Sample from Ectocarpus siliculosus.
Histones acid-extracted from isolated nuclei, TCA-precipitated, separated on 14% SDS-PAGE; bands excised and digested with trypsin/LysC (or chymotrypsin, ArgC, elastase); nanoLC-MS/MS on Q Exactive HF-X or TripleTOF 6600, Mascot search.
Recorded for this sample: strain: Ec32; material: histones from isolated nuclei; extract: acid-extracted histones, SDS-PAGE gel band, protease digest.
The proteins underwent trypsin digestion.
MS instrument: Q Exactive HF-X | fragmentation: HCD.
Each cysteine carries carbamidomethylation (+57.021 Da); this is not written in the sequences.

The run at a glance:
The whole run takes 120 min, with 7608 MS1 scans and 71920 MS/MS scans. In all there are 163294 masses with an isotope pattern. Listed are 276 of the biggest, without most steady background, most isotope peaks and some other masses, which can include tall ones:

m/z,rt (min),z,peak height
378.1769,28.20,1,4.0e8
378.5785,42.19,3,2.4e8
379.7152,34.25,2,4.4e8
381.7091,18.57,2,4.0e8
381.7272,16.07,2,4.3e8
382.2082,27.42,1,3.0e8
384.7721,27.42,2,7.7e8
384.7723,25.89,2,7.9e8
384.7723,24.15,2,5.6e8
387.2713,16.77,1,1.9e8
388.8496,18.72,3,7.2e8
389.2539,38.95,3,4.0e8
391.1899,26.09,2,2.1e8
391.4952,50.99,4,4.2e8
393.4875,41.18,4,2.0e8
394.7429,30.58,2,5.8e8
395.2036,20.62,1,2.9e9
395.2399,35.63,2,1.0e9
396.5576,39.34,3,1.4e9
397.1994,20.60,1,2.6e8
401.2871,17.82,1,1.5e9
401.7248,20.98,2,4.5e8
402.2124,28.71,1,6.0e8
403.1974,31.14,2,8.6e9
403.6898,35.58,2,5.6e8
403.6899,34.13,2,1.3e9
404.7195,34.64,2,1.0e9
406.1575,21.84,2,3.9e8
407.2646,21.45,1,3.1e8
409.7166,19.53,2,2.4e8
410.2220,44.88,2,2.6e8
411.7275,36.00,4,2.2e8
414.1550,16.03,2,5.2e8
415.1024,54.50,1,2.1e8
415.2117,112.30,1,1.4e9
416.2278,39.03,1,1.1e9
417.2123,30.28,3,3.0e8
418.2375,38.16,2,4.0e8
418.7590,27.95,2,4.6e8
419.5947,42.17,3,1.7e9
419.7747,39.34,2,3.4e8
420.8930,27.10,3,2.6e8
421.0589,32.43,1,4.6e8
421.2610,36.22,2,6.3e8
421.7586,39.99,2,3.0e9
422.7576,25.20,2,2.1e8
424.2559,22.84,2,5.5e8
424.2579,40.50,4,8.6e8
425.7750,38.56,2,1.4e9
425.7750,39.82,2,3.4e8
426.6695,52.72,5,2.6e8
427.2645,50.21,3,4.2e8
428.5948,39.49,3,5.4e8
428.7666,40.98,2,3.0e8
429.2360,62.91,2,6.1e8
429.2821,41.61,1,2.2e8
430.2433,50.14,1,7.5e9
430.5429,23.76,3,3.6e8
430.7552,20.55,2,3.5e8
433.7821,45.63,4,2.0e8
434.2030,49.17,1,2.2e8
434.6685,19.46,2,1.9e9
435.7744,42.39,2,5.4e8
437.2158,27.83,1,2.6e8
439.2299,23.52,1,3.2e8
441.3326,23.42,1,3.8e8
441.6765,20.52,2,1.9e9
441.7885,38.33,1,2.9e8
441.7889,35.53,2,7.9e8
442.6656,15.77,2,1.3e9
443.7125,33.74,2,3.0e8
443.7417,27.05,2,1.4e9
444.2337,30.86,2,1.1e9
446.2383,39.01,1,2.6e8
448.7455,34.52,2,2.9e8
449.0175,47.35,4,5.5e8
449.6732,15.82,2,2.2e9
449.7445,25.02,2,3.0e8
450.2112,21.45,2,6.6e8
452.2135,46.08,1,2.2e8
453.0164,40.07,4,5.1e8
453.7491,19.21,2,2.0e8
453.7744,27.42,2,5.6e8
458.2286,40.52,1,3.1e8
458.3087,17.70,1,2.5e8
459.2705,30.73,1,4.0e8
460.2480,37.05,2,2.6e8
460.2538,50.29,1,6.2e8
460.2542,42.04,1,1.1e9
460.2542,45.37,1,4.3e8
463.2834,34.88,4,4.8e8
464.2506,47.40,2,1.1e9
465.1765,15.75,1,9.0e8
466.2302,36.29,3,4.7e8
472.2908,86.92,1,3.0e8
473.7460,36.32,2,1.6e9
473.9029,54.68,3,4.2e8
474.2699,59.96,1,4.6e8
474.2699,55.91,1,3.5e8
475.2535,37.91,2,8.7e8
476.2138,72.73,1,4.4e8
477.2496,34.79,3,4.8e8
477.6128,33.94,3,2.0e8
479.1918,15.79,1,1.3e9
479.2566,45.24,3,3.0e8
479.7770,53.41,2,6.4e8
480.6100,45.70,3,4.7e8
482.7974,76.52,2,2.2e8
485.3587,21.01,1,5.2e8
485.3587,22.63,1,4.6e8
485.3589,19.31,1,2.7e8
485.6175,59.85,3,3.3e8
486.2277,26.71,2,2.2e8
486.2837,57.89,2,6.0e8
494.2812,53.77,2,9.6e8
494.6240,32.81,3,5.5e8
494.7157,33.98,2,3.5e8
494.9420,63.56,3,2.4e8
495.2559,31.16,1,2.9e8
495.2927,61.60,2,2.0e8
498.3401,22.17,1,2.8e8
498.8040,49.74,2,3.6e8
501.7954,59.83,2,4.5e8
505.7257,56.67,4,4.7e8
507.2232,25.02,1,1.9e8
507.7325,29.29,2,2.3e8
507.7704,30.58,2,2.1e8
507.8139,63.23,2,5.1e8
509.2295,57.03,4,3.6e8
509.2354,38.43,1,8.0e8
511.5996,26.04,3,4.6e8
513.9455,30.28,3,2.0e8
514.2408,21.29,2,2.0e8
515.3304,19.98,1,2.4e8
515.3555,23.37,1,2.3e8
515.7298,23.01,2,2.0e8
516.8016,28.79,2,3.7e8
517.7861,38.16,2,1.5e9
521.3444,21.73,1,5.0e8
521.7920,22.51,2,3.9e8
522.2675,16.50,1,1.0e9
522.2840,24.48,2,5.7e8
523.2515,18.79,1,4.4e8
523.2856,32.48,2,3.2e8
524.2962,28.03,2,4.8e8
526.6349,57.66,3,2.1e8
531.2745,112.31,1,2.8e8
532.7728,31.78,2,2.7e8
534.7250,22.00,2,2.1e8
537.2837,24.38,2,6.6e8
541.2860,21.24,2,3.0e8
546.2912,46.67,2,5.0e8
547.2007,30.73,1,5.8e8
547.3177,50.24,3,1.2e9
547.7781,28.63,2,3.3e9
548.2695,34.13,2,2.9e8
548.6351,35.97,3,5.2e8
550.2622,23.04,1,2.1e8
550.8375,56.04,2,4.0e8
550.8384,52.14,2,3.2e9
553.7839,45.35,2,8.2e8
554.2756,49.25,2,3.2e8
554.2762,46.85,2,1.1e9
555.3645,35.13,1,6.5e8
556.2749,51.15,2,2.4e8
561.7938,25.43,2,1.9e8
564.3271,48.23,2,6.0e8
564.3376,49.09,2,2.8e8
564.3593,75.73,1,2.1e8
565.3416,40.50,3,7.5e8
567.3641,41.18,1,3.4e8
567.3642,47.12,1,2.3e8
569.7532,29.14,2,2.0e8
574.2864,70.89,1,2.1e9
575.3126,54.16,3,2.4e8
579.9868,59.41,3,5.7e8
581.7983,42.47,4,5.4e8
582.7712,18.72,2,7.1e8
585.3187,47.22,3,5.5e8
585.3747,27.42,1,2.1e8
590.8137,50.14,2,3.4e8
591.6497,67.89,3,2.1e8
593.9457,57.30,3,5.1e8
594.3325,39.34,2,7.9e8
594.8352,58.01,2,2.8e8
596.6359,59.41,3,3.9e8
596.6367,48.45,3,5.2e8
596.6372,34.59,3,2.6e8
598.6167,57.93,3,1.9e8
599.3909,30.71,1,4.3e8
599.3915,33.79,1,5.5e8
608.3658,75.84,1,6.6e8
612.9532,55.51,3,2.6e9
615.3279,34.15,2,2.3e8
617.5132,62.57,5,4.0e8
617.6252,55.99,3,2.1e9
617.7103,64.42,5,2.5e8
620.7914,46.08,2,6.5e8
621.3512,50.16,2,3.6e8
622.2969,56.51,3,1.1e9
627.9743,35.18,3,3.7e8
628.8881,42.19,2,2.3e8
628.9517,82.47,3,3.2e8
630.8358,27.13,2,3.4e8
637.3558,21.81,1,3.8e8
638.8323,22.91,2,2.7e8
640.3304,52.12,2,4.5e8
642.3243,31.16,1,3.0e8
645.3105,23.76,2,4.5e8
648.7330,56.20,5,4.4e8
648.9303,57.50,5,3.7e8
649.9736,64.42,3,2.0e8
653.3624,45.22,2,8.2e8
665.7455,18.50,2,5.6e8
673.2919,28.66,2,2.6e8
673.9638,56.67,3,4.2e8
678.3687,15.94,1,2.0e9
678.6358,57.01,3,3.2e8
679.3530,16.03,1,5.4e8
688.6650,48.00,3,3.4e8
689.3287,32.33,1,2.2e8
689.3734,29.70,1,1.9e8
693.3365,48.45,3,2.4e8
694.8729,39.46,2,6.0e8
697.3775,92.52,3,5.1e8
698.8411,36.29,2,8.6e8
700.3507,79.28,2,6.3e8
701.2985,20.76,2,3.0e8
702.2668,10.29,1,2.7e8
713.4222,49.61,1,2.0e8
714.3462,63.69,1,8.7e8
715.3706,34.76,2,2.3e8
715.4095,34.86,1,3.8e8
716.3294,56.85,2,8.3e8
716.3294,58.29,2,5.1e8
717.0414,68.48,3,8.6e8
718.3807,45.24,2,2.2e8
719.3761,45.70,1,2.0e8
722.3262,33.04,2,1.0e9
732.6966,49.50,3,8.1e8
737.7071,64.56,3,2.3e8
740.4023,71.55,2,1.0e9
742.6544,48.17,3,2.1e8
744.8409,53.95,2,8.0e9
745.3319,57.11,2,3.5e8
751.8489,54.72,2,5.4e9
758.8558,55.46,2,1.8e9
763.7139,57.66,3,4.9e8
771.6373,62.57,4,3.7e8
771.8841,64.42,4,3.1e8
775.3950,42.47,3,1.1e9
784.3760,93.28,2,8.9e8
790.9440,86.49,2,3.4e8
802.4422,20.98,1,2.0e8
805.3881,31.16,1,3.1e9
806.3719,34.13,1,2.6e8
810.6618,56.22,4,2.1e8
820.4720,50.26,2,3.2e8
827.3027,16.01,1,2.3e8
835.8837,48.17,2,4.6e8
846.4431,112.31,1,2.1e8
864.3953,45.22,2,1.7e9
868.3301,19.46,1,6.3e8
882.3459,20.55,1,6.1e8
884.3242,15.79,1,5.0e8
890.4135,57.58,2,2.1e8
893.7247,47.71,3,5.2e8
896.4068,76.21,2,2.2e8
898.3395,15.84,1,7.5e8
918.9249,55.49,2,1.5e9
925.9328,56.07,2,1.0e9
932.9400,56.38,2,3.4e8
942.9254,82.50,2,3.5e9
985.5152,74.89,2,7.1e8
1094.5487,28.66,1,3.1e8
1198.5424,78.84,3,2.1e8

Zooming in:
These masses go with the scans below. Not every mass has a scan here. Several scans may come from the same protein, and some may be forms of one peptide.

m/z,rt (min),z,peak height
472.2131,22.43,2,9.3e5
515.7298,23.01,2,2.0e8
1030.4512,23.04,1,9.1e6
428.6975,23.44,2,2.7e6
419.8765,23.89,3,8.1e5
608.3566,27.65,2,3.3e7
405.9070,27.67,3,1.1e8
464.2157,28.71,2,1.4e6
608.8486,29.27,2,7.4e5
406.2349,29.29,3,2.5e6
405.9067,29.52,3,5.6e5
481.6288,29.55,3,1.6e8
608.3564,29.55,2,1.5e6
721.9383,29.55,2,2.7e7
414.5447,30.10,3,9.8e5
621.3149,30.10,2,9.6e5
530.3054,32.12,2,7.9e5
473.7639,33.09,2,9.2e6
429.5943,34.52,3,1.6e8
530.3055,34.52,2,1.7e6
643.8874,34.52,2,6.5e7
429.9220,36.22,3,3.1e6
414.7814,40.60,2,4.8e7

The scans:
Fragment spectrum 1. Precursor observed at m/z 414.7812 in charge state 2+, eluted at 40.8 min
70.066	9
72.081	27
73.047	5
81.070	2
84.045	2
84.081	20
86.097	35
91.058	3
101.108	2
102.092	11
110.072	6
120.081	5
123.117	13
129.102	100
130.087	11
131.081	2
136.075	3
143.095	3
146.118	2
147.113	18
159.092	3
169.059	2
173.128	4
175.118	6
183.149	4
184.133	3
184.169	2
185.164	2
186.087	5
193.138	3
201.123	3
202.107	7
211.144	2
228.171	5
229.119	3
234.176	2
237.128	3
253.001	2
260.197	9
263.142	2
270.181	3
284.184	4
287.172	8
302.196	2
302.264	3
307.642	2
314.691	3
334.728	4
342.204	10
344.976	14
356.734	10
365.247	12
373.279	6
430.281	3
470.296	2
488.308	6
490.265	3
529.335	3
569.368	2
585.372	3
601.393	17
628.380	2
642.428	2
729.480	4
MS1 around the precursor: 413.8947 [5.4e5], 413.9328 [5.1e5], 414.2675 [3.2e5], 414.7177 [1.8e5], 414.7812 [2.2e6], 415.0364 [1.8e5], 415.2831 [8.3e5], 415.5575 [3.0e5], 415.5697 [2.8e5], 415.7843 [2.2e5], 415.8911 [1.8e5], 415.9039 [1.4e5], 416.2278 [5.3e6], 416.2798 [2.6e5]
Top candidate: VKIDILK
ID confidence: very high, 99%
Alternative assignments: nothing close
Fragment ions: 72.081 = imm. V, 84.081 = imm. K-17, 86.097 = imm. L/I, 101.108 = imm. K, 129.102 = y1-18, 130.087 = y1-17, 147.113 = y1, 211.144 = b2-17, 228.171 = b2, 260.197 = y2, 342.204 = int IDI, 356.734 = y6-17^2, 365.247 = y6^2, 373.279 = y3, 470.296 = y4-18, 488.308 = y4, 569.368 = b5, 601.393 = y5, 729.480 = y6

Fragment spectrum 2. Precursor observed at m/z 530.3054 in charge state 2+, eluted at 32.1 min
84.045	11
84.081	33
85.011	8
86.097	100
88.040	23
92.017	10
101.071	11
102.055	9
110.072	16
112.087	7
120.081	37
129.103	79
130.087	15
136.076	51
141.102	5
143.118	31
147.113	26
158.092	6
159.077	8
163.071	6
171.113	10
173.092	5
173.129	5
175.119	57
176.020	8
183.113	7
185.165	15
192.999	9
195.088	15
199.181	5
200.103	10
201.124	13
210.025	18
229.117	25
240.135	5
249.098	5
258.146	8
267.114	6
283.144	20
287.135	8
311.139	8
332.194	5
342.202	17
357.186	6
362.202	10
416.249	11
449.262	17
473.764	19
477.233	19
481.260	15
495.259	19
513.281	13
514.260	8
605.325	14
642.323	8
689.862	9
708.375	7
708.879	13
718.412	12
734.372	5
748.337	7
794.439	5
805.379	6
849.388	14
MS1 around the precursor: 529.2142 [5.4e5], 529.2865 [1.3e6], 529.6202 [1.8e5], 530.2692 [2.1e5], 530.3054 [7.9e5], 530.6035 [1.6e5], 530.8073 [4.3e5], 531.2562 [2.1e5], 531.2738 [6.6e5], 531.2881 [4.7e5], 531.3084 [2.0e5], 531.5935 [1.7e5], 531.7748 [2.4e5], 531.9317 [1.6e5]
Top candidate: IDILKDSQK
ID confidence: very high, 99%
Alternative assignments: nothing close
Fragment ions: 84.045 = imm. Q-17, 84.081 = imm. K-17, 86.097 = imm. L/I, 88.040 = imm. D, 101.071 = imm. Q, 129.103 = y1-18, 130.087 = y1-17, 147.113 = y1, 201.124 = a2, 229.117 = b2, 258.146 = y2-17, 342.202 = b3, 362.202 = y3, 416.249 = y7^2, 473.764 = y8^2, 477.233 = y4, 605.325 = y5, 718.412 = y6

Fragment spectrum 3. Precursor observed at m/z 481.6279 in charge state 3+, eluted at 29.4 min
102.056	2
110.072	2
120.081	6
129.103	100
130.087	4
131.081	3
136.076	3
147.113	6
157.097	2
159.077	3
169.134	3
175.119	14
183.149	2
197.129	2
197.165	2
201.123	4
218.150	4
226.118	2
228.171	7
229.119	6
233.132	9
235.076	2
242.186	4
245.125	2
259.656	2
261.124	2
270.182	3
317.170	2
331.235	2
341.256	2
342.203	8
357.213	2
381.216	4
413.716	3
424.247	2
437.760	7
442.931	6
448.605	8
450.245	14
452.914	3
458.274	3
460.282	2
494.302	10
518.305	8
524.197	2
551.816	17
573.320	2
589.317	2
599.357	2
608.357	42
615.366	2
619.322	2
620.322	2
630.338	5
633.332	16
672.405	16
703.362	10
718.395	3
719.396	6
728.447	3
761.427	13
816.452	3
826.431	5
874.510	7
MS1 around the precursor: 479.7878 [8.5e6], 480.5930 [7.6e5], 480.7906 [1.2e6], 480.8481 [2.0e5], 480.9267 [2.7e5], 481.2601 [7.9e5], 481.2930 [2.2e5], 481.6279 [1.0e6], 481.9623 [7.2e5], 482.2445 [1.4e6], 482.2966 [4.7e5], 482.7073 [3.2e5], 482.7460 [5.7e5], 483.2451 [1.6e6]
Against scan 1, the neutral mass is about 614.31 Da heavier. The peaks in common include that scan's b2. Shifted by that mass, divided by the ion's charge: scan 1's y1 to 761.427 (y6 here), y2 to 874.510 (y7 here), y6^2 to 672.405 (y11^2 here).
Top candidate: VKIDILKDSQKR
ID confidence: very high, 99%
Alternative assignments: nothing close
Fragment ions: 175.119 = y1, 228.171 = b2, 259.656 = y4^2, 317.170 = y5^2, 341.256 = b3, 342.203 = int IDI, 357.213 = int KID, 381.216 = y6^2, 437.760 = y7^2, 448.605 = y11^3, 494.302 = y8^2, 518.305 = y4, 551.816 = y9^2, 599.357 = y10-18^2, 608.357 = y10^2, 633.332 = y5, 672.405 = y11^2, 761.427 = y6, 874.510 = y7

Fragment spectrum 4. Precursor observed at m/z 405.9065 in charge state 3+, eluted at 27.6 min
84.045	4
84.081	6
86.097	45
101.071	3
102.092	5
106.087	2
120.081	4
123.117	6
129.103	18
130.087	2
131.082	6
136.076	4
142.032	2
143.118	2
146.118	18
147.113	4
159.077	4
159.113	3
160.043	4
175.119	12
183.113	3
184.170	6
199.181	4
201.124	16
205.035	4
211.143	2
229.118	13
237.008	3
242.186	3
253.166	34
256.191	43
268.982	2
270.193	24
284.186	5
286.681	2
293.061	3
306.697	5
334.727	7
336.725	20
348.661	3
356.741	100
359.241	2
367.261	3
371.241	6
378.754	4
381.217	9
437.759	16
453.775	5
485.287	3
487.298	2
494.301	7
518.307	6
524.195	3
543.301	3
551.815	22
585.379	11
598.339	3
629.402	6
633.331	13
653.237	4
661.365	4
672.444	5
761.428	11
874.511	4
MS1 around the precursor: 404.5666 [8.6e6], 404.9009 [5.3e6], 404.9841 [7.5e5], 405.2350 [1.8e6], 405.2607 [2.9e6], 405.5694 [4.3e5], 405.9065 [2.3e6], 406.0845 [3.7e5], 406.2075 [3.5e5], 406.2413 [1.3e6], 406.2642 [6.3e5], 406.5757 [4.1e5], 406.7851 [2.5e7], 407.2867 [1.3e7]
Against scan 2, this peptide measures about 156.10 Da heavier. Recurring here: that scan's b2. Moved by the same mass, divided by the ion's charge: scan 2's y3 to 518.307 (y4 here), y4 to 633.331 (y5 here), y5 to 761.428 (y6 here), y6 to 874.511 (y7 here), y7^2 to 494.301 (y8^2 here).
Top candidate: IDILKDSQKR
ID confidence: very high, 99%
Alternative assignments: nothing close
Fragment ions: 84.045 = imm. Q-17, 84.081 = imm. K-17, 86.097 = imm. L/I, 101.071 = imm. Q, 175.119 = y1, 201.124 = a2, 229.118 = b2, 381.217 = y6^2, 437.759 = y7^2, 494.301 = y8^2, 518.307 = y4, 543.301 = y9-17^2, 551.815 = y9^2, 633.331 = y5, 761.428 = y6, 874.511 = y7

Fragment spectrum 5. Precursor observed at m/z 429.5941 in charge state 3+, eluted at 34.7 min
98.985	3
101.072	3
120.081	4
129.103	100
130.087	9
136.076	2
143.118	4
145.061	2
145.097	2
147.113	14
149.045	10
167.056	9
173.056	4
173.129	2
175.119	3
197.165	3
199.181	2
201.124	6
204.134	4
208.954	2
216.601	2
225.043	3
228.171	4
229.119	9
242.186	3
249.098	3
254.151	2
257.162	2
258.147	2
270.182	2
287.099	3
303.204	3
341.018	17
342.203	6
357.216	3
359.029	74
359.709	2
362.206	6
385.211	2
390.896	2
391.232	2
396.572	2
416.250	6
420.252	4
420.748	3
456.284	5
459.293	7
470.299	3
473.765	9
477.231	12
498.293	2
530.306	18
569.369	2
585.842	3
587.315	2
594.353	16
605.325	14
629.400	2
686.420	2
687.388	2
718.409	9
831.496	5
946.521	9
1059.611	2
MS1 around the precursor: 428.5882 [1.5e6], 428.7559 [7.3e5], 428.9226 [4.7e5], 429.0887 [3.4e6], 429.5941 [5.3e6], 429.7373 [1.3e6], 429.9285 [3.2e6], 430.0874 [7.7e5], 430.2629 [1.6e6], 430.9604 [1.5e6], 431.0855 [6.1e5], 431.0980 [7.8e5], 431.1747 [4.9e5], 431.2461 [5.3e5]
Relative to scan 3, this peptide measures about 156.10 Da lighter. Recurring here: that scan's b2. Moved by the same mass, divided by the ion's charge: scan 3's y4 to 362.206 (y3 here), y5 to 477.231 (y4 here), y6 to 605.325 (y5 here), y7 to 718.409 (y6 here), y7^2 to 359.709 (y6^2 here).
Top candidate: VKIDILKDSQK
ID confidence: very high, 99%
Alternative assignments: nothing close
Fragment ions: 101.072 = imm. Q, 129.103 = y1-18, 130.087 = y1-17, 147.113 = y1, 228.171 = b2, 257.162 = y2-18, 258.147 = y2-17, 342.203 = int IDI, 357.216 = int KID, 359.709 = y6^2, 362.206 = y3, 396.572 = y10^3, 416.250 = y7^2, 456.284 = b4, 470.299 = int KIDI, 473.765 = y8^2, 477.231 = y4, 498.293 = b9-17^2, 530.306 = y9^2, 569.369 = b5, 585.842 = y10-17^2, 587.315 = y5-18, 594.353 = y10^2, 605.325 = y5, 718.409 = y6, 831.496 = y7, 946.521 = y8, 1059.611 = y9

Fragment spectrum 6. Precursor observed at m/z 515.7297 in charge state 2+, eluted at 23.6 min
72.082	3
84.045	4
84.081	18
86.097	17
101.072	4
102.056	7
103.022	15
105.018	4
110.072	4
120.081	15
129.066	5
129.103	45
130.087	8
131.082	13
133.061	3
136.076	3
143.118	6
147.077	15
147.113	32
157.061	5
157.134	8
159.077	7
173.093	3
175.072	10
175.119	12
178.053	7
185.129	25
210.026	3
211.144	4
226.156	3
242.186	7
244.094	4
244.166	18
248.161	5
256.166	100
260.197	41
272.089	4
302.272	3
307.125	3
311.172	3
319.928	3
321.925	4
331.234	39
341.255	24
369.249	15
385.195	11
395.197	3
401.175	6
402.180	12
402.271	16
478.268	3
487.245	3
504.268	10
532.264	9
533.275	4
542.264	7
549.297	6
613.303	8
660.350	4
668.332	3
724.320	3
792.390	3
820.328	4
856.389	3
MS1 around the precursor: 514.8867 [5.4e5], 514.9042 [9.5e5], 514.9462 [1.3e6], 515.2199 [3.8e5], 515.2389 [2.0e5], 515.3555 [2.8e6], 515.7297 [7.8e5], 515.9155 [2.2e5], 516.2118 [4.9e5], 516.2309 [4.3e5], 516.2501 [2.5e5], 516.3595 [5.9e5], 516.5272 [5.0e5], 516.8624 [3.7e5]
Top candidate: SSDQAFM[Oxidation]TK
ID confidence: very high, 99%
Alternative assignments: nothing close
Fragment ions: 84.045 = imm. Q-17, 84.081 = imm. K-17, 101.072 = imm. Q, 120.081 = imm. F, 129.103 = y1-18, 130.087 = y1-17, 147.077 = a2, 147.113 = y1, 157.061 = b2-18, 175.072 = b2, 248.161 = y2, 272.089 = b3-18, 395.197 = y3, 478.268 = y4-64, 542.264 = y4, 613.303 = y5, 792.390 = y7-64, 856.389 = y7

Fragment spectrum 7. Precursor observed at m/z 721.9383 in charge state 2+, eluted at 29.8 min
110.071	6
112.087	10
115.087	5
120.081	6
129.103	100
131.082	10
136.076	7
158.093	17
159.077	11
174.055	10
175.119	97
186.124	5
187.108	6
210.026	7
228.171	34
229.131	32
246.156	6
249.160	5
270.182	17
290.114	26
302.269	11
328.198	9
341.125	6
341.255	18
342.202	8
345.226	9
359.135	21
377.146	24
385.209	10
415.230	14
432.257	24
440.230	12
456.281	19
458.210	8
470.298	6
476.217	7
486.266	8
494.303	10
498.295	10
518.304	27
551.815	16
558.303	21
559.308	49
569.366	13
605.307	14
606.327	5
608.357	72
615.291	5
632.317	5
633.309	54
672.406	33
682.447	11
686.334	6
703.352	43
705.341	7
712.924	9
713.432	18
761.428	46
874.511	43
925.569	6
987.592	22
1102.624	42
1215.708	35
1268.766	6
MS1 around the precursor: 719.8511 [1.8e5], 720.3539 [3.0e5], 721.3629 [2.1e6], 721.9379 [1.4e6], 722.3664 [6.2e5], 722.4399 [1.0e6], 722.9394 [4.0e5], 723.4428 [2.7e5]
Same neutral mass as scan 3, in a different charge state and at about the same time. Shared peaks include that scan's y1, y4, y6, y7, y8^2, y9^2, y10^2 and y11^2.
Top candidate: VKIDILKDSQKR
ID confidence: very high, 99%
Alternative assignments: nothing close
Fragment ions: 112.087 = imm. R-17, 158.093 = y1-17, 175.119 = y1, 228.171 = b2, 341.255 = b3, 342.202 = int IDI, 456.281 = b4, 470.298 = int KIDI, 494.303 = y8^2, 498.295 = b9-17^2, 518.304 = y4, 551.815 = y9^2, 569.366 = b5, 608.357 = y10^2, 672.406 = y11^2, 682.447 = b6, 713.432 = parent-17^2, 761.428 = y6, 874.511 = y7, 925.569 = b8, 987.592 = y8, 1102.624 = y9, 1215.708 = y10, 1268.766 = b11

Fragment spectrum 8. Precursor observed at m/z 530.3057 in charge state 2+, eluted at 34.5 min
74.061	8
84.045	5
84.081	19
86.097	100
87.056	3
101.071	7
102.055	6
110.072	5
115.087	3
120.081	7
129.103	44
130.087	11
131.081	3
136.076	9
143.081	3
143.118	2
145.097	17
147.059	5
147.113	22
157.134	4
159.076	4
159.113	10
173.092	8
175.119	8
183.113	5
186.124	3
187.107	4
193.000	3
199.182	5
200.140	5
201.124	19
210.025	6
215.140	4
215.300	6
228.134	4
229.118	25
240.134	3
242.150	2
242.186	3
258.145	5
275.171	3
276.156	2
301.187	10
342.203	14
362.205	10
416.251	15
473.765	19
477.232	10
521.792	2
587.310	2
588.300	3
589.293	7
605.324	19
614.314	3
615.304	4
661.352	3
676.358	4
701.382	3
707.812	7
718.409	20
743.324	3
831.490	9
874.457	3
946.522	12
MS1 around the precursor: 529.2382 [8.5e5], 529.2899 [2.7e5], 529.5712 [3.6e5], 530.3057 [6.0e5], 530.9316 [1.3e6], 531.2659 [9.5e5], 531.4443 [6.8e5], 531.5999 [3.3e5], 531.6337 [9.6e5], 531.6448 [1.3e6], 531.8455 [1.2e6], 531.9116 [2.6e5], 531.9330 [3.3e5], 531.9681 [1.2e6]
The same precursor as scan 2, but 2 min later. The peaks in common include that scan's b3, y1, y3, y4, y5, y6, y7^2 and y8^2.
Top candidate: IDILKDSQK
ID confidence: very high, 99%
Alternative assignments: nothing close
Fragment ions: 84.045 = imm. Q-17, 84.081 = imm. K-17, 86.097 = imm. L/I, 101.071 = imm. Q, 129.103 = y1-18, 130.087 = y1-17, 147.113 = y1, 201.124 = a2, 229.118 = b2, 242.186 = int LK, 258.145 = y2-17, 275.171 = y2, 342.203 = b3, 362.205 = y3, 416.251 = y7^2, 473.765 = y8^2, 477.232 = y4, 521.792 = parent-17^2, 587.310 = y5-18, 588.300 = y5-17, 605.324 = y5, 701.382 = y6-17, 718.409 = y6, 831.490 = y7, 946.522 = y8

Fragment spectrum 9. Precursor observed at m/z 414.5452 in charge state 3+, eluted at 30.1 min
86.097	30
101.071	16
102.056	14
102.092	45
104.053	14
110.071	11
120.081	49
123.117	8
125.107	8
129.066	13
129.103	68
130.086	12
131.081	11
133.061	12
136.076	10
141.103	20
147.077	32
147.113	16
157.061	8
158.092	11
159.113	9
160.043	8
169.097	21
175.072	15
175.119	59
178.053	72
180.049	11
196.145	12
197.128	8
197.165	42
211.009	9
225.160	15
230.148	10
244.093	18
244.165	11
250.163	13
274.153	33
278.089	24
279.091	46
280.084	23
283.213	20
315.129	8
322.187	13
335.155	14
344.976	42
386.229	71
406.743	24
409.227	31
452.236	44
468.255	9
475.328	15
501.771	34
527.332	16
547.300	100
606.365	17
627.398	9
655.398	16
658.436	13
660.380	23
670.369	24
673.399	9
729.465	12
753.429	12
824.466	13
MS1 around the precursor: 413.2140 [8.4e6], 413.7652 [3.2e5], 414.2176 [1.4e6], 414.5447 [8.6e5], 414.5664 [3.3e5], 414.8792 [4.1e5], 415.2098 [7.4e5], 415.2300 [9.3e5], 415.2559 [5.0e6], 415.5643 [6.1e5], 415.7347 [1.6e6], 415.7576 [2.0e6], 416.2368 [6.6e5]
Against scan 6, the neutral mass is about 211.17 Da heavier. The peaks in common include scan 6's b2 and y1. Moved by the same mass: that scan's y3 to 606.365 (y5 here), y4 to 753.429 (y6 here), y5 to 824.466 (y7 here).
Top candidate: SSDQAFMTKVK
ID confidence: high, 90%
Alternative assignments: nothing close
Fragment ions: 101.071 = imm. Q, 104.053 = imm. M, 120.081 = imm. F, 129.103 = y1-18, 130.086 = y1-17, 147.077 = a2, 147.113 = y1, 157.061 = b2-18, 175.072 = b2, 468.255 = y8-17^2, 475.328 = y4, 606.365 = y5, 753.429 = y6, 824.466 = y7

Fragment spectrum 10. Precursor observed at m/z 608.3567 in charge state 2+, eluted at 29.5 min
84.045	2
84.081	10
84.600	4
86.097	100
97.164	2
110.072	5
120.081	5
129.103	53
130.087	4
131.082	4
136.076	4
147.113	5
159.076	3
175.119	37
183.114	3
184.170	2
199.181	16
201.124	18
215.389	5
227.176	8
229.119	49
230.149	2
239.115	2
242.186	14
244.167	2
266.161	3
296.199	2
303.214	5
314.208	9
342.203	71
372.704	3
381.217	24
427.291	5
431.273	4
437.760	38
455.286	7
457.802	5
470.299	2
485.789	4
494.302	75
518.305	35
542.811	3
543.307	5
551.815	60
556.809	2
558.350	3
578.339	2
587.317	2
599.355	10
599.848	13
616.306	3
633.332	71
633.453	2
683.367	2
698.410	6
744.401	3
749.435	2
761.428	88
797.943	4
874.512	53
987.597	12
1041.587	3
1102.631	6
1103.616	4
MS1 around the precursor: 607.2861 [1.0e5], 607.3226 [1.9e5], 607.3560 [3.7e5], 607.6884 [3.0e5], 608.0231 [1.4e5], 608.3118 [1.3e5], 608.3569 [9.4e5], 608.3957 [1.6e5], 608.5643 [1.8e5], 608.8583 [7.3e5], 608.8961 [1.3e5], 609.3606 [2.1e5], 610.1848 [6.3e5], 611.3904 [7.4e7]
Same neutral mass as scan 4, at another charge, but 2 min later. The peaks in common include that scan's y4, y5, y6, y6^2, y7, y7^2, y8^2 and y9^2.
Top candidate: IDILKDSQKR
ID confidence: very high, 99%
Alternative assignments: nothing close
Fragment ions: 84.045 = imm. Q-17, 84.081 = imm. K-17, 86.097 = imm. L/I, 175.119 = y1, 199.181 = int IL-28, 201.124 = a2, 227.176 = int IL, 229.119 = b2, 242.186 = int LK, 303.214 = y2, 314.208 = a3, 342.203 = b3, 372.704 = y6-17^2, 381.217 = y6^2, 427.291 = a4, 431.273 = y3, 437.760 = y7^2, 455.286 = b4, 470.299 = int DILK, 485.789 = y8-17^2, 494.302 = y8^2, 518.305 = y4, 542.811 = y9-18^2, 543.307 = y9-17^2, 551.815 = y9^2, 599.355 = parent-18^2, 599.848 = parent-17^2, 616.306 = y5-17, 633.332 = y5, 698.410 = b6, 744.401 = y6-17, 761.428 = y6, 874.512 = y7, 987.597 = y8, 1041.587 = b9, 1102.631 = y9

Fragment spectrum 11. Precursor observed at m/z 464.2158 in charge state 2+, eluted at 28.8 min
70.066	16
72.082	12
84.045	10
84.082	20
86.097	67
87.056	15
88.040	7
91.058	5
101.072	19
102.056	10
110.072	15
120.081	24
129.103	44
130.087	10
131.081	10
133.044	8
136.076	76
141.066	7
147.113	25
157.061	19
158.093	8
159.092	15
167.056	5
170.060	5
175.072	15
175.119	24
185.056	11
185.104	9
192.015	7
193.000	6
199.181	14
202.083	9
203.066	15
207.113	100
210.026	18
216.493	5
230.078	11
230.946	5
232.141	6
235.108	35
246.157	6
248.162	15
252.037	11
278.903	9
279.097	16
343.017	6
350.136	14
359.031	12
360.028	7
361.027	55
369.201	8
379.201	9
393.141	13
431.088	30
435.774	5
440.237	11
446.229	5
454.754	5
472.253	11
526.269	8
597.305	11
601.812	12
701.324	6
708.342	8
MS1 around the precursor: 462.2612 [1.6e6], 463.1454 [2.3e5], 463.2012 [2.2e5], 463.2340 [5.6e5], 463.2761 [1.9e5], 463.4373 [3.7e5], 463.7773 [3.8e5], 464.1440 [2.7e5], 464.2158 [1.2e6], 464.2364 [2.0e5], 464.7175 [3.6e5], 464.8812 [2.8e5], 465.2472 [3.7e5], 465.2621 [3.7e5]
Top candidate: SDQAFMTK
ID confidence: high, 90%
Alternative assignments: nothing close
Fragment ions: 84.045 = imm. Q-17, 84.082 = imm. K-17, 88.040 = imm. D, 101.072 = imm. Q, 120.081 = imm. F, 129.103 = y1-18, 130.087 = y1-17, 147.113 = y1, 175.072 = a2, 185.056 = b2-18, 203.066 = b2, 248.162 = y2, 379.201 = y3, 526.269 = y4, 597.305 = y5, 708.342 = y6-17

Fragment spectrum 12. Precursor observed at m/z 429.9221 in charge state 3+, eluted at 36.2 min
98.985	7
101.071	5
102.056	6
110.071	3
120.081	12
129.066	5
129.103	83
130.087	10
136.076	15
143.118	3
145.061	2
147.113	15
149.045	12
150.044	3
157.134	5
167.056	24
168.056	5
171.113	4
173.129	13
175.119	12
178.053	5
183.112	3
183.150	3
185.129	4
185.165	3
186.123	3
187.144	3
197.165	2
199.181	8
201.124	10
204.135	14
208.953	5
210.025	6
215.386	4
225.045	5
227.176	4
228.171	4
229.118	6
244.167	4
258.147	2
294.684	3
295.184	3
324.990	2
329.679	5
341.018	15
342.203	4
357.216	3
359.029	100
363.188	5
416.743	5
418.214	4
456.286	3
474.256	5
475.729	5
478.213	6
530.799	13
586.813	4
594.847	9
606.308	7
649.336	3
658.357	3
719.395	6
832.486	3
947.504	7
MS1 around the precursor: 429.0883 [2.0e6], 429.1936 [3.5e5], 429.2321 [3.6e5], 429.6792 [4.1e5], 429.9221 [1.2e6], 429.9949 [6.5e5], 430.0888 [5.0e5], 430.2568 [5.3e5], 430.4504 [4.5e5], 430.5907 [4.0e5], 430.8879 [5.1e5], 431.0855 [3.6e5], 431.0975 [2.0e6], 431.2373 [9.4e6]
Relative to scan 5, this peptide measures about 0.98 Da heavier. The peaks in common include scan 5's b2, b4 and y1. Moved by the same mass: that scan's y3 to 363.188, y4 to 478.213, y5 to 606.308, y6 to 719.395, y7 to 832.486.
Top candidate: VKIDILKDSQ[Deamidated]K
ID confidence: very high, 98%
Alternative assignments: nothing close
Fragment ions: 129.103 = y1-18, 130.087 = y1-17, 147.113 = y1, 228.171 = b2, 258.147 = y2-18, 363.188 = y3, 416.743 = y7^2, 456.286 = b4, 474.256 = y8^2, 478.213 = y4, 530.799 = y9^2, 594.847 = y10^2, 606.308 = y5, 719.395 = y6, 832.486 = y7, 947.504 = y8

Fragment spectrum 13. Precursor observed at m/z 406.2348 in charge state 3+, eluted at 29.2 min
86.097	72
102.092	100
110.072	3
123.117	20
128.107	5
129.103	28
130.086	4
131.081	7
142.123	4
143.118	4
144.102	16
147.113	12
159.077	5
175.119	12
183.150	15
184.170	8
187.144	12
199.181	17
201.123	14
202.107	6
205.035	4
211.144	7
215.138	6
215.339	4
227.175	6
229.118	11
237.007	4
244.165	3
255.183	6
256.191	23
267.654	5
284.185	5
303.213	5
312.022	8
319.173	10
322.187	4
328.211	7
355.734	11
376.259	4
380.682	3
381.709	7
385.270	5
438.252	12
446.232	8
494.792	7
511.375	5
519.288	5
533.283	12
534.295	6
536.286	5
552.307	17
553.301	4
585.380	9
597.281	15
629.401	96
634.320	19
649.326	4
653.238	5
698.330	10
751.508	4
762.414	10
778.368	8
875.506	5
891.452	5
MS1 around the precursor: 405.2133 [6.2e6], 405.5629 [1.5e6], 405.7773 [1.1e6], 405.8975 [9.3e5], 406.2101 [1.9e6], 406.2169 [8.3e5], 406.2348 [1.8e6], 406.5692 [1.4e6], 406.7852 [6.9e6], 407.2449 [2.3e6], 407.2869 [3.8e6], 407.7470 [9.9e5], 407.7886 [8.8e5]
Against scan 10, this peptide measures about 0.98 Da heavier. Recurring here: that scan's b2, y1 and y2. Moved by the same mass, divided by the ion's charge: scan 10's y4 to 519.288, y5 to 634.320, y6 to 762.414, y6^2 to 381.709, y7 to 875.506.
Top candidate: IDILKDSQ[Deamidated]KR
ID confidence: high, 95%
Alternative assignments: nothing close
Fragment ions: 86.097 = imm. L/I, 175.119 = y1, 201.123 = a2, 229.118 = b2, 303.213 = y2, 381.709 = y6^2, 438.252 = y7^2, 494.792 = y8^2, 519.288 = y4, 552.307 = y9^2, 634.320 = y5, 762.414 = y6, 875.506 = y7

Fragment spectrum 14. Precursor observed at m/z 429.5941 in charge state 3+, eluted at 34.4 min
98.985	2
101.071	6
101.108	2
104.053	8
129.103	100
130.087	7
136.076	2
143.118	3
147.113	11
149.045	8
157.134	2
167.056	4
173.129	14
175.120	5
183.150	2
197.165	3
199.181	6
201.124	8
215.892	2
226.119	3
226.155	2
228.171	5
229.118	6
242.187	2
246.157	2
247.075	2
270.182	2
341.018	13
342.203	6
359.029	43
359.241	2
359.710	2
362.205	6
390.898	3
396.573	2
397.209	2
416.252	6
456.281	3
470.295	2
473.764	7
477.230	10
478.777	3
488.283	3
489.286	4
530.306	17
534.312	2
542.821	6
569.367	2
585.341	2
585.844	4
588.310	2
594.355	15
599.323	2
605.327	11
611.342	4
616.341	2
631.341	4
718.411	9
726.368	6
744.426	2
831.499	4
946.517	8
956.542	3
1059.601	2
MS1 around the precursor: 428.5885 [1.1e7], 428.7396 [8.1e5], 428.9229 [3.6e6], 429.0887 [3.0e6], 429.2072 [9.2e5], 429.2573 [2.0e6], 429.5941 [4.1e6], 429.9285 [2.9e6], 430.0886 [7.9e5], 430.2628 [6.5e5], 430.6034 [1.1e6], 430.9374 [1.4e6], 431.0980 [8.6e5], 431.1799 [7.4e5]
The same precursor as scan 5 and at about the same time. Recurring here: that scan's y7, y7^2, y8, y8^2, y9, y9^2, y10^2 and y10^3.
Top candidate: VKIDILKDSQK
ID confidence: very high, 99%
Alternative assignments: nothing close
Fragment ions: 101.071 = imm. Q, 101.108 = imm. K, 129.103 = y1-18, 130.087 = y1-17, 147.113 = y1, 228.171 = b2, 342.203 = int IDI, 359.710 = y6^2, 362.205 = y3, 396.573 = y10^3, 416.252 = y7^2, 456.281 = b4, 470.295 = int KIDI, 473.764 = y8^2, 477.230 = y4, 530.306 = y9^2, 569.367 = b5, 585.844 = y10-17^2, 594.355 = y10^2, 605.327 = y5, 718.411 = y6, 831.499 = y7, 946.517 = y8, 1059.601 = y9

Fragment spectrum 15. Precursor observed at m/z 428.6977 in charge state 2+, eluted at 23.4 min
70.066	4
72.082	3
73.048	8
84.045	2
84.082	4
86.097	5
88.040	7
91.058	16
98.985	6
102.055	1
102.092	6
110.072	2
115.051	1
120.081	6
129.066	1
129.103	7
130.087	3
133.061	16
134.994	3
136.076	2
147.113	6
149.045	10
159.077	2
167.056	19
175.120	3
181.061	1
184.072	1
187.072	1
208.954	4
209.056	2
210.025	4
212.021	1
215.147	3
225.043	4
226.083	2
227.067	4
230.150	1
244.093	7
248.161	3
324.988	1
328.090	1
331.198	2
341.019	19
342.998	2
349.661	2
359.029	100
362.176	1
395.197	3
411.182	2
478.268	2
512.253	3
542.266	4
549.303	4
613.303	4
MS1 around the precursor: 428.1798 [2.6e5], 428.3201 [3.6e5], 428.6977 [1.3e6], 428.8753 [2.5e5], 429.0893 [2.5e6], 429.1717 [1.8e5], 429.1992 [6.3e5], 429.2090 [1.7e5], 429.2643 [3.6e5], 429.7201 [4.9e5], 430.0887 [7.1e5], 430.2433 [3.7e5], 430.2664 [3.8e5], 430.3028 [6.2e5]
Against scan 6, this peptide measures about 174.06 Da lighter. Shared peaks include that scan's y1, y2, y3, y4 and y5.
Top candidate: DQAFM[Oxidation]TK
ID confidence: high, 90%
Alternative assignments: nothing close
Fragment ions: 84.045 = imm. Q-17, 84.082 = imm. K-17, 88.040 = a1, 120.081 = imm. F, 129.103 = y1-18, 130.087 = y1-17, 147.113 = y1, 226.083 = b2-18, 227.067 = b2-17, 230.150 = y2-18, 244.093 = b2, 248.161 = y2, 331.198 = y3-64, 362.176 = y6-18^2, 395.197 = y3, 478.268 = y4-64, 542.266 = y4, 549.303 = y5-64, 613.303 = y5

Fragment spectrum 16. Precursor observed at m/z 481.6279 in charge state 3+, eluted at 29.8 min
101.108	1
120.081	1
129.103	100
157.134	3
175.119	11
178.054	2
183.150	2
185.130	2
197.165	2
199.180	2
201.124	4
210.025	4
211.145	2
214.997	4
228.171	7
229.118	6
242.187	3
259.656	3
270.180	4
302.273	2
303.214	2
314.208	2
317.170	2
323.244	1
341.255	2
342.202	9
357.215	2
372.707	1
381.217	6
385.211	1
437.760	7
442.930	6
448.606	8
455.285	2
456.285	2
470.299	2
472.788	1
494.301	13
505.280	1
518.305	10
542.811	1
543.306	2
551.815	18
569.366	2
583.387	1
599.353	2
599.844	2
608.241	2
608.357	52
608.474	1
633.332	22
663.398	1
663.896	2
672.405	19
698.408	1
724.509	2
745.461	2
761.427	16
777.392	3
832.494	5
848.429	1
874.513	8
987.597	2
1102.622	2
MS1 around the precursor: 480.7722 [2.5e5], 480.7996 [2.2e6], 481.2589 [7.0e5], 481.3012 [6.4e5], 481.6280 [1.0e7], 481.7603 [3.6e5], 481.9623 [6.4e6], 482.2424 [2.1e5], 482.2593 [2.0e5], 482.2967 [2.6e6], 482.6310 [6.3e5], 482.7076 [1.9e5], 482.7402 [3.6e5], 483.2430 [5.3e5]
Same precursor as scan 3 and at about the same time. Recurring here: scan 3's y6^2, y7, y7^2, y8^2, y9^2, y10^2, y11^2 and y11^3.
Top candidate: VKIDILKDSQKR
ID confidence: very high, 99%
Alternative assignments: nothing close
Fragment ions: 101.108 = imm. K, 175.119 = y1, 201.124 = int ID-28, 211.145 = b2-17, 228.171 = b2, 229.118 = int ID, 242.187 = int KI, 259.656 = y4^2, 303.214 = y2, 317.170 = y5^2, 323.244 = b3-18, 341.255 = b3, 342.202 = int IDI, 357.215 = int KID, 372.707 = y6-17^2, 381.217 = y6^2, 437.760 = y7^2, 448.606 = y11^3, 455.285 = int IDIL, 456.285 = b4, 470.299 = int KIDI, 494.301 = y8^2, 518.305 = y4, 542.811 = y9-18^2, 543.306 = y9-17^2, 551.815 = y9^2, 569.366 = b5, 599.353 = y10-18^2, 599.844 = y10-17^2, 608.357 = y10^2, 633.332 = y5, 663.398 = y11-18^2, 663.896 = y11-17^2, 672.405 = y11^2, 761.427 = y6, 874.513 = y7, 987.597 = y8, 1102.622 = y9

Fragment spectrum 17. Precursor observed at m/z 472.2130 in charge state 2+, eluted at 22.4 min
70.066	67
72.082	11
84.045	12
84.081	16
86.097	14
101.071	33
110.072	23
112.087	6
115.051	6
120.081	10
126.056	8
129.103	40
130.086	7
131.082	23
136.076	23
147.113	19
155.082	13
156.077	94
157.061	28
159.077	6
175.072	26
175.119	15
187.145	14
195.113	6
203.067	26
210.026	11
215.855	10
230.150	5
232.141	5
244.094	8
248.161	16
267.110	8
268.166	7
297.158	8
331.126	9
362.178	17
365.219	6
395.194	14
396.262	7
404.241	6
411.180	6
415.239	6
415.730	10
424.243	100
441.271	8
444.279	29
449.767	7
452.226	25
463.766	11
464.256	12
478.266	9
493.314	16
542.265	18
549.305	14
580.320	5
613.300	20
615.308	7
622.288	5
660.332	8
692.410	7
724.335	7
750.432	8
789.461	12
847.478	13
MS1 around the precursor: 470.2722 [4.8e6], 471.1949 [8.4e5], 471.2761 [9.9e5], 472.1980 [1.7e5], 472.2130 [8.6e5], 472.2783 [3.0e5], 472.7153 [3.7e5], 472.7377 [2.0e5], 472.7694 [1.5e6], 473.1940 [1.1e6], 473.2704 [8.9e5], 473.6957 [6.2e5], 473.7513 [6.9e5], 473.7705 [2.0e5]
Against scan 11, this peptide measures about 15.99 Da heavier. Shared peaks include that scan's b2, y1 and y2. Moved by the same mass: scan 11's y3 to 395.194, y4 to 542.265, y5 to 613.300.
Top candidate: SDQAFM[Oxidation]TK
ID confidence: very high, 99%
Alternative assignments: nothing close
Fragment ions: 84.045 = imm. Q-17, 84.081 = imm. K-17, 101.071 = imm. Q, 120.081 = imm. F, 129.103 = y1-18, 130.086 = y1-17, 147.113 = y1, 175.072 = a2, 203.067 = b2, 230.150 = y2-18, 248.161 = y2, 331.126 = b3, 362.178 = y6-18^2, 395.194 = y3, 478.266 = y4-64, 542.265 = y4, 549.305 = y5-64, 613.300 = y5, 724.335 = y6-17

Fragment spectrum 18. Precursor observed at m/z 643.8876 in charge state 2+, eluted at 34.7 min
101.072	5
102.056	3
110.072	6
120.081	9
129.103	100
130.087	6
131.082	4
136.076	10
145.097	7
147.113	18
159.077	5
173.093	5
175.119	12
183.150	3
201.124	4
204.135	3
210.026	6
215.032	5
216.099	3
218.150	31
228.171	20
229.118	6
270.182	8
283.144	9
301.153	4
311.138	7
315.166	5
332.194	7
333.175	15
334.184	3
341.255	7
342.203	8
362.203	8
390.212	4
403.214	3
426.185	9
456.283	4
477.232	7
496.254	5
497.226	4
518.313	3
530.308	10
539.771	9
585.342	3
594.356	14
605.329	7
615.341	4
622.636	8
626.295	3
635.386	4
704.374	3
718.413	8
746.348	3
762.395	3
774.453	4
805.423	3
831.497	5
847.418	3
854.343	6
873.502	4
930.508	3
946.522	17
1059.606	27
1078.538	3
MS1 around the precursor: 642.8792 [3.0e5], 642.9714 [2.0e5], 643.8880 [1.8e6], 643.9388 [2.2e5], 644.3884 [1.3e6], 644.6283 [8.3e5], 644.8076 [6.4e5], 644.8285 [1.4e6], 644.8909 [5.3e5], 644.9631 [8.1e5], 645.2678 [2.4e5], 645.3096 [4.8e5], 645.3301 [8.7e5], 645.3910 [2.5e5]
Same neutral mass as scan 5, at another charge and at about the same time. The peaks in common include scan 5's y4, y5, y6, y7, y8, y9, y9^2 and y10^2.
Top candidate: VKIDILKDSQK
ID confidence: very high, 99%
Alternative assignments: nothing close
Fragment ions: 101.072 = imm. Q, 129.103 = y1-18, 130.087 = y1-17, 147.113 = y1, 228.171 = b2, 341.255 = b3, 342.203 = int IDI, 362.203 = y3, 456.283 = b4, 477.232 = y4, 530.308 = y9^2, 594.356 = y10^2, 605.329 = y5, 718.413 = y6, 831.497 = y7, 946.522 = y8, 1059.606 = y9

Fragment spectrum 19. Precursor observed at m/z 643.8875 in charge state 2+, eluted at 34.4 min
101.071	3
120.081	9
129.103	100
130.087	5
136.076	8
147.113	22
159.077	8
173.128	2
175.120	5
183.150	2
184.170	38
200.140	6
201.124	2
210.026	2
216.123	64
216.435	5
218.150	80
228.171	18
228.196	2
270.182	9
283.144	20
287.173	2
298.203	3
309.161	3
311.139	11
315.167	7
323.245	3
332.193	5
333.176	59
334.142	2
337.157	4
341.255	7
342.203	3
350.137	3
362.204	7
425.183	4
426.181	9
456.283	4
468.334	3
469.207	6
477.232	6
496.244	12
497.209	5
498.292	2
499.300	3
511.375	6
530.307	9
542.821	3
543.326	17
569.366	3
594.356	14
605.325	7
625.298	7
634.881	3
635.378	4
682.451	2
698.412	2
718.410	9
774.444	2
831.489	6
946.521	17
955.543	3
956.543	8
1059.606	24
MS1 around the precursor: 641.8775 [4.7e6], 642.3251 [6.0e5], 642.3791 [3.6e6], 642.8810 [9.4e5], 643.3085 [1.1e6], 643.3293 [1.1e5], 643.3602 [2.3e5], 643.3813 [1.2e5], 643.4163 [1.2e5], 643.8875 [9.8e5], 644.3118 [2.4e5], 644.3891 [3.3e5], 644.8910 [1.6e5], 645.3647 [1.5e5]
The same neutral mass as scan 5, at another charge and at about the same time. The peaks in common include that scan's y4, y5, y6, y7, y8, y9, y9^2 and y10^2.
Top candidate: VKIDILKDSQK
ID confidence: very high, 99%
Alternative assignments: nothing close
Fragment ions: 101.071 = imm. Q, 129.103 = y1-18, 130.087 = y1-17, 147.113 = y1, 228.171 = b2, 323.245 = b3-18, 341.255 = b3, 342.203 = int IDI, 362.204 = y3, 456.283 = b4, 477.232 = y4, 498.292 = b9-17^2, 530.307 = y9^2, 569.366 = b5, 594.356 = y10^2, 605.325 = y5, 634.881 = parent-18^2, 635.378 = parent-17^2, 682.451 = b6, 718.410 = y6, 831.489 = y7, 946.521 = y8, 1059.606 = y9

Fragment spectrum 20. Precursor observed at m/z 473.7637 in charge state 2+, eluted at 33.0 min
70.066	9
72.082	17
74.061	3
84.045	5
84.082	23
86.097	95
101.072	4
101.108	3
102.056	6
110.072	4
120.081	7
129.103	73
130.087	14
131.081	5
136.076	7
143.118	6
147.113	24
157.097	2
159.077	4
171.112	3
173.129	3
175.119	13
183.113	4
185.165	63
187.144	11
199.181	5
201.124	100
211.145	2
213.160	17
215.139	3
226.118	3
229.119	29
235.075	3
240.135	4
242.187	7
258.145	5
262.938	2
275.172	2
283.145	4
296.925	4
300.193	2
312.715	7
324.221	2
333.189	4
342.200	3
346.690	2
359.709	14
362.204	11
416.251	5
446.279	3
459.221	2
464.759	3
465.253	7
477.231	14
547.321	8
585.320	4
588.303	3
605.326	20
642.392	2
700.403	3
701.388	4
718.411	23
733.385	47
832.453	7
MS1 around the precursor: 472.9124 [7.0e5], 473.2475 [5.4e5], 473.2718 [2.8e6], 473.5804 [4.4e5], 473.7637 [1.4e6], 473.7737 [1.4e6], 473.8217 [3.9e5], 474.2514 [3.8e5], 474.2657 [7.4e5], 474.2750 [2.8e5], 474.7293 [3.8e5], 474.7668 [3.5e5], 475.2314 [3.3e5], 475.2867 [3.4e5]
Against scan 2, this peptide measures about 113.08 Da lighter. Shared peaks include scan 2's y1, y3, y4, y5, y6 and y7^2. Shifted by that mass: that scan's b3 to 229.119 (b2 here).
Top candidate: DILKDSQK
ID confidence: very high, 99%
Alternative assignments: nothing close
Fragment ions: 84.045 = imm. Q-17, 84.082 = imm. K-17, 86.097 = imm. L/I, 101.072 = imm. Q, 101.108 = imm. K, 129.103 = y1-18, 130.087 = y1-17, 147.113 = y1, 201.124 = a2, 229.119 = b2, 242.187 = int LK, 258.145 = y2-17, 275.172 = y2, 342.200 = b3, 359.709 = y6^2, 362.204 = y3, 416.251 = y7^2, 459.221 = y4-18, 464.759 = parent-18^2, 465.253 = parent-17^2, 477.231 = y4, 585.320 = b5, 588.303 = y5-17, 605.326 = y5, 700.403 = y6-18, 701.388 = y6-17, 718.411 = y6

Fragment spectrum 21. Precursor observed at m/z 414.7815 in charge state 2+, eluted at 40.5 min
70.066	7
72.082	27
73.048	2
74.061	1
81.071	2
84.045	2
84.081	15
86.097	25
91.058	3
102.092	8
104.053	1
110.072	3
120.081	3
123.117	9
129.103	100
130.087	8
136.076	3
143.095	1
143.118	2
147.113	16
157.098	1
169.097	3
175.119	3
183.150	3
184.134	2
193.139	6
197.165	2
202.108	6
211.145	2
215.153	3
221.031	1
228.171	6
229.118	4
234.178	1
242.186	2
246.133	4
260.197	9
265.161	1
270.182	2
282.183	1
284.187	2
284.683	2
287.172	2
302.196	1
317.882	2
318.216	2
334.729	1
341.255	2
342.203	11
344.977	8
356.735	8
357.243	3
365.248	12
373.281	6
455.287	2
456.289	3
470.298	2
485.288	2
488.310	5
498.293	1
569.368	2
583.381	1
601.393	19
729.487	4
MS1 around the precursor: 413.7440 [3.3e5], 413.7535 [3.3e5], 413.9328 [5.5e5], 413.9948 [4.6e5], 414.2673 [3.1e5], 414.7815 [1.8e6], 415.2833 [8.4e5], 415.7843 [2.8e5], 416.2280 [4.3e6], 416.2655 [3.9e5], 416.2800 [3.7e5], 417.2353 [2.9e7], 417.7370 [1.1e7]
Same precursor as scan 1 and at about the same time. Shared peaks include that scan's b5, y1, y2, y3, y4, y5, y6 and y6^2.
Top candidate: VKIDILK
ID confidence: very high, 99%
Alternative assignments: nothing close
Fragment ions: 72.082 = imm. V, 84.081 = imm. K-17, 86.097 = imm. L/I, 129.103 = y1-18, 130.087 = y1-17, 147.113 = y1, 211.145 = b2-17, 228.171 = b2, 242.186 = y2-18, 260.197 = y2, 341.255 = b3, 342.203 = int IDI, 356.735 = y6-17^2, 365.248 = y6^2, 373.281 = y3, 455.287 = int IDIL, 470.298 = y4-18, 488.310 = y4, 569.368 = b5, 583.381 = y5-18, 601.393 = y5, 729.487 = y6

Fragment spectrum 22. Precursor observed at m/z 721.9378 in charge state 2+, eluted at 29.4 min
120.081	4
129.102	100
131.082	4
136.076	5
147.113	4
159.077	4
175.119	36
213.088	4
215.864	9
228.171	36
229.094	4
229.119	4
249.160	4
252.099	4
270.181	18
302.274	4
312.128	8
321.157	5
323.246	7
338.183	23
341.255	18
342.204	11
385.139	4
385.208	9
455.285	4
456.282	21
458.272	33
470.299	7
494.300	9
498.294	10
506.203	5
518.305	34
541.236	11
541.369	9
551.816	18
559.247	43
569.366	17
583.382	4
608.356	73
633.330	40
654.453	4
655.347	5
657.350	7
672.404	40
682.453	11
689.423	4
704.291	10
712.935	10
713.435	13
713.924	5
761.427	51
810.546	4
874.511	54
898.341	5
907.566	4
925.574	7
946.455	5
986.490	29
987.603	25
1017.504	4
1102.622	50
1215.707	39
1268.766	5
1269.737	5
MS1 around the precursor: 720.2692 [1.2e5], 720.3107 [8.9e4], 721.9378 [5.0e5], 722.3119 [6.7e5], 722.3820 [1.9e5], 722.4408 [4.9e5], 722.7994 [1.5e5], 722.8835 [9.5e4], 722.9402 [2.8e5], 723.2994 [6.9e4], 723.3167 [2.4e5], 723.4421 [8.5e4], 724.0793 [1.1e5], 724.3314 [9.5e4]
Same neutral mass as scan 3, in a different charge state and at about the same time. Shared peaks include that scan's y4, y5, y6, y7, y8^2, y9^2, y10^2 and y11^2.
Top candidate: VKIDILKDSQKR
ID confidence: very high, 99%
Alternative assignments: nothing close
Fragment ions: 175.119 = y1, 228.171 = b2, 229.119 = int ID, 323.246 = b3-18, 341.255 = b3, 342.204 = int IDI, 455.285 = int IDIL, 456.282 = b4, 470.299 = int KIDI, 494.300 = y8^2, 498.294 = b9-17^2, 518.305 = y4, 541.369 = a5, 551.816 = y9^2, 569.366 = b5, 608.356 = y10^2, 633.330 = y5, 654.453 = a6, 672.404 = y11^2, 682.453 = b6, 712.935 = parent-18^2, 713.435 = parent-18^2 isotope, 761.427 = y6, 810.546 = b7, 874.511 = y7, 907.566 = b8-18, 925.574 = b8, 987.603 = y8, 1102.622 = y9, 1215.707 = y10, 1268.766 = b11

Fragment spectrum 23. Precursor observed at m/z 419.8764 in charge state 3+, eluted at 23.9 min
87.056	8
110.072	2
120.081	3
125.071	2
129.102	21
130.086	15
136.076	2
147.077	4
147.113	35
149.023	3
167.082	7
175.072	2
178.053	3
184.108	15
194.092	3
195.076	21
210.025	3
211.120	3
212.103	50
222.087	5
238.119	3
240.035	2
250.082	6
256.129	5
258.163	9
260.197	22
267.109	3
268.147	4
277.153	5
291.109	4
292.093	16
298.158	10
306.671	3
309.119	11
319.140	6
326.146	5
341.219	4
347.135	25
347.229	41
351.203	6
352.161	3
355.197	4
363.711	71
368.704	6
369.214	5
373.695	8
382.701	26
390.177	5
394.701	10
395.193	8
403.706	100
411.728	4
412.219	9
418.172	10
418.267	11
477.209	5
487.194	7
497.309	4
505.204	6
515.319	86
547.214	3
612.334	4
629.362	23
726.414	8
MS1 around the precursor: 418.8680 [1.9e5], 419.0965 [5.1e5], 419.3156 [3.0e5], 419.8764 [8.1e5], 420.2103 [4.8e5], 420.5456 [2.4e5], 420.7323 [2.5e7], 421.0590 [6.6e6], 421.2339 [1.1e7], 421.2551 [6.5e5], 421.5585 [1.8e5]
Top candidate: SSDQAFM[Oxidation]TKVK
ID confidence: low, 45%
Alternative assignments: nothing close
Fragment ions: 120.081 = imm. F, 129.102 = y1-18, 130.086 = y1-17, 147.077 = a2, 147.113 = y1, 175.072 = b2, 411.728 = y7-18^2, 412.219 = y7-17^2
Probably co-isolated: NPNPASIK (2+), giving 212.103 = b2, 260.197 = y2, 326.146 = b3, 347.229 = y3, 418.267 = y4, 515.319 = y5, 629.362 = y6, 726.414 = y7

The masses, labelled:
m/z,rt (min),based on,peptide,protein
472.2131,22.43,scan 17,SDQAFM[Oxidation]TK,Extrinsic protein in photosystem II (D8LUC2)
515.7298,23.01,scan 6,SSDQAFM[Oxidation]TK,Extrinsic protein in photosystem II (D8LUC2)
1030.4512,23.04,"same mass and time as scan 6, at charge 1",SSDQAFM[Oxidation]TK,Extrinsic protein in photosystem II (D8LUC2)
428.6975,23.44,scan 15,DQAFM[Oxidation]TK,Extrinsic protein in photosystem II (D8LUC2)
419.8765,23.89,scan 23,SSDQAFM[Oxidation]TKVK (only a guess),"Extrinsic protein in photosystem II (D8LUC2), if the peptide is right"
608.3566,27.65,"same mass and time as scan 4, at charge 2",IDILKDSQKR,Extrinsic protein in photosystem II (D8LUC2)
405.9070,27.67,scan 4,IDILKDSQKR,Extrinsic protein in photosystem II (D8LUC2)
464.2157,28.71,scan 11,SDQAFMTK,Extrinsic protein in photosystem II (D8LUC2)
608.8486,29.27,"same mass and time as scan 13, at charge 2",IDILKDSQ[Deamidated]KR,Extrinsic protein in photosystem II (D8LUC2)
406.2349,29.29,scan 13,IDILKDSQ[Deamidated]KR,Extrinsic protein in photosystem II (D8LUC2)
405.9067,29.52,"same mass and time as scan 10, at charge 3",IDILKDSQKR,Extrinsic protein in photosystem II (D8LUC2)
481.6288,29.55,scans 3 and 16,VKIDILKDSQKR,Extrinsic protein in photosystem II (D8LUC2)
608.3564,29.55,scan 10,IDILKDSQKR,Extrinsic protein in photosystem II (D8LUC2)
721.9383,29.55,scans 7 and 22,VKIDILKDSQKR,Extrinsic protein in photosystem II (D8LUC2)
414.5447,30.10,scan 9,SSDQAFMTKVK,Extrinsic protein in photosystem II (D8LUC2)
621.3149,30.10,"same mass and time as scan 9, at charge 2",SSDQAFMTKVK,Extrinsic protein in photosystem II (D8LUC2)
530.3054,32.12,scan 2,IDILKDSQK,Extrinsic protein in photosystem II (D8LUC2)
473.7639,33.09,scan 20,DILKDSQK,Extrinsic protein in photosystem II (D8LUC2)
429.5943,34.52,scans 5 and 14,VKIDILKDSQK,Extrinsic protein in photosystem II (D8LUC2)
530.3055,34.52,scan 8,IDILKDSQK,Extrinsic protein in photosystem II (D8LUC2)
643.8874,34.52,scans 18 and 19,VKIDILKDSQK,Extrinsic protein in photosystem II (D8LUC2)
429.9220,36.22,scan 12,VKIDILKDSQ[Deamidated]K,Extrinsic protein in photosystem II (D8LUC2)
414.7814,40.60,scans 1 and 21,VKIDILK,Extrinsic protein in photosystem II (D8LUC2)

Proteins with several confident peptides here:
- Scans 1, 2, 3, 4, 5, 6, 7, 8, 9, 10, 11, 12, 13, 14, 15, 16, 17, 18, 19, 20, 21 and 22: 10 peptides of Extrinsic protein in photosystem II (Esi_0099_0089, D8LUC2). These scans cover residues 108-128 of its 213 residues. Scan 23 may belong here too.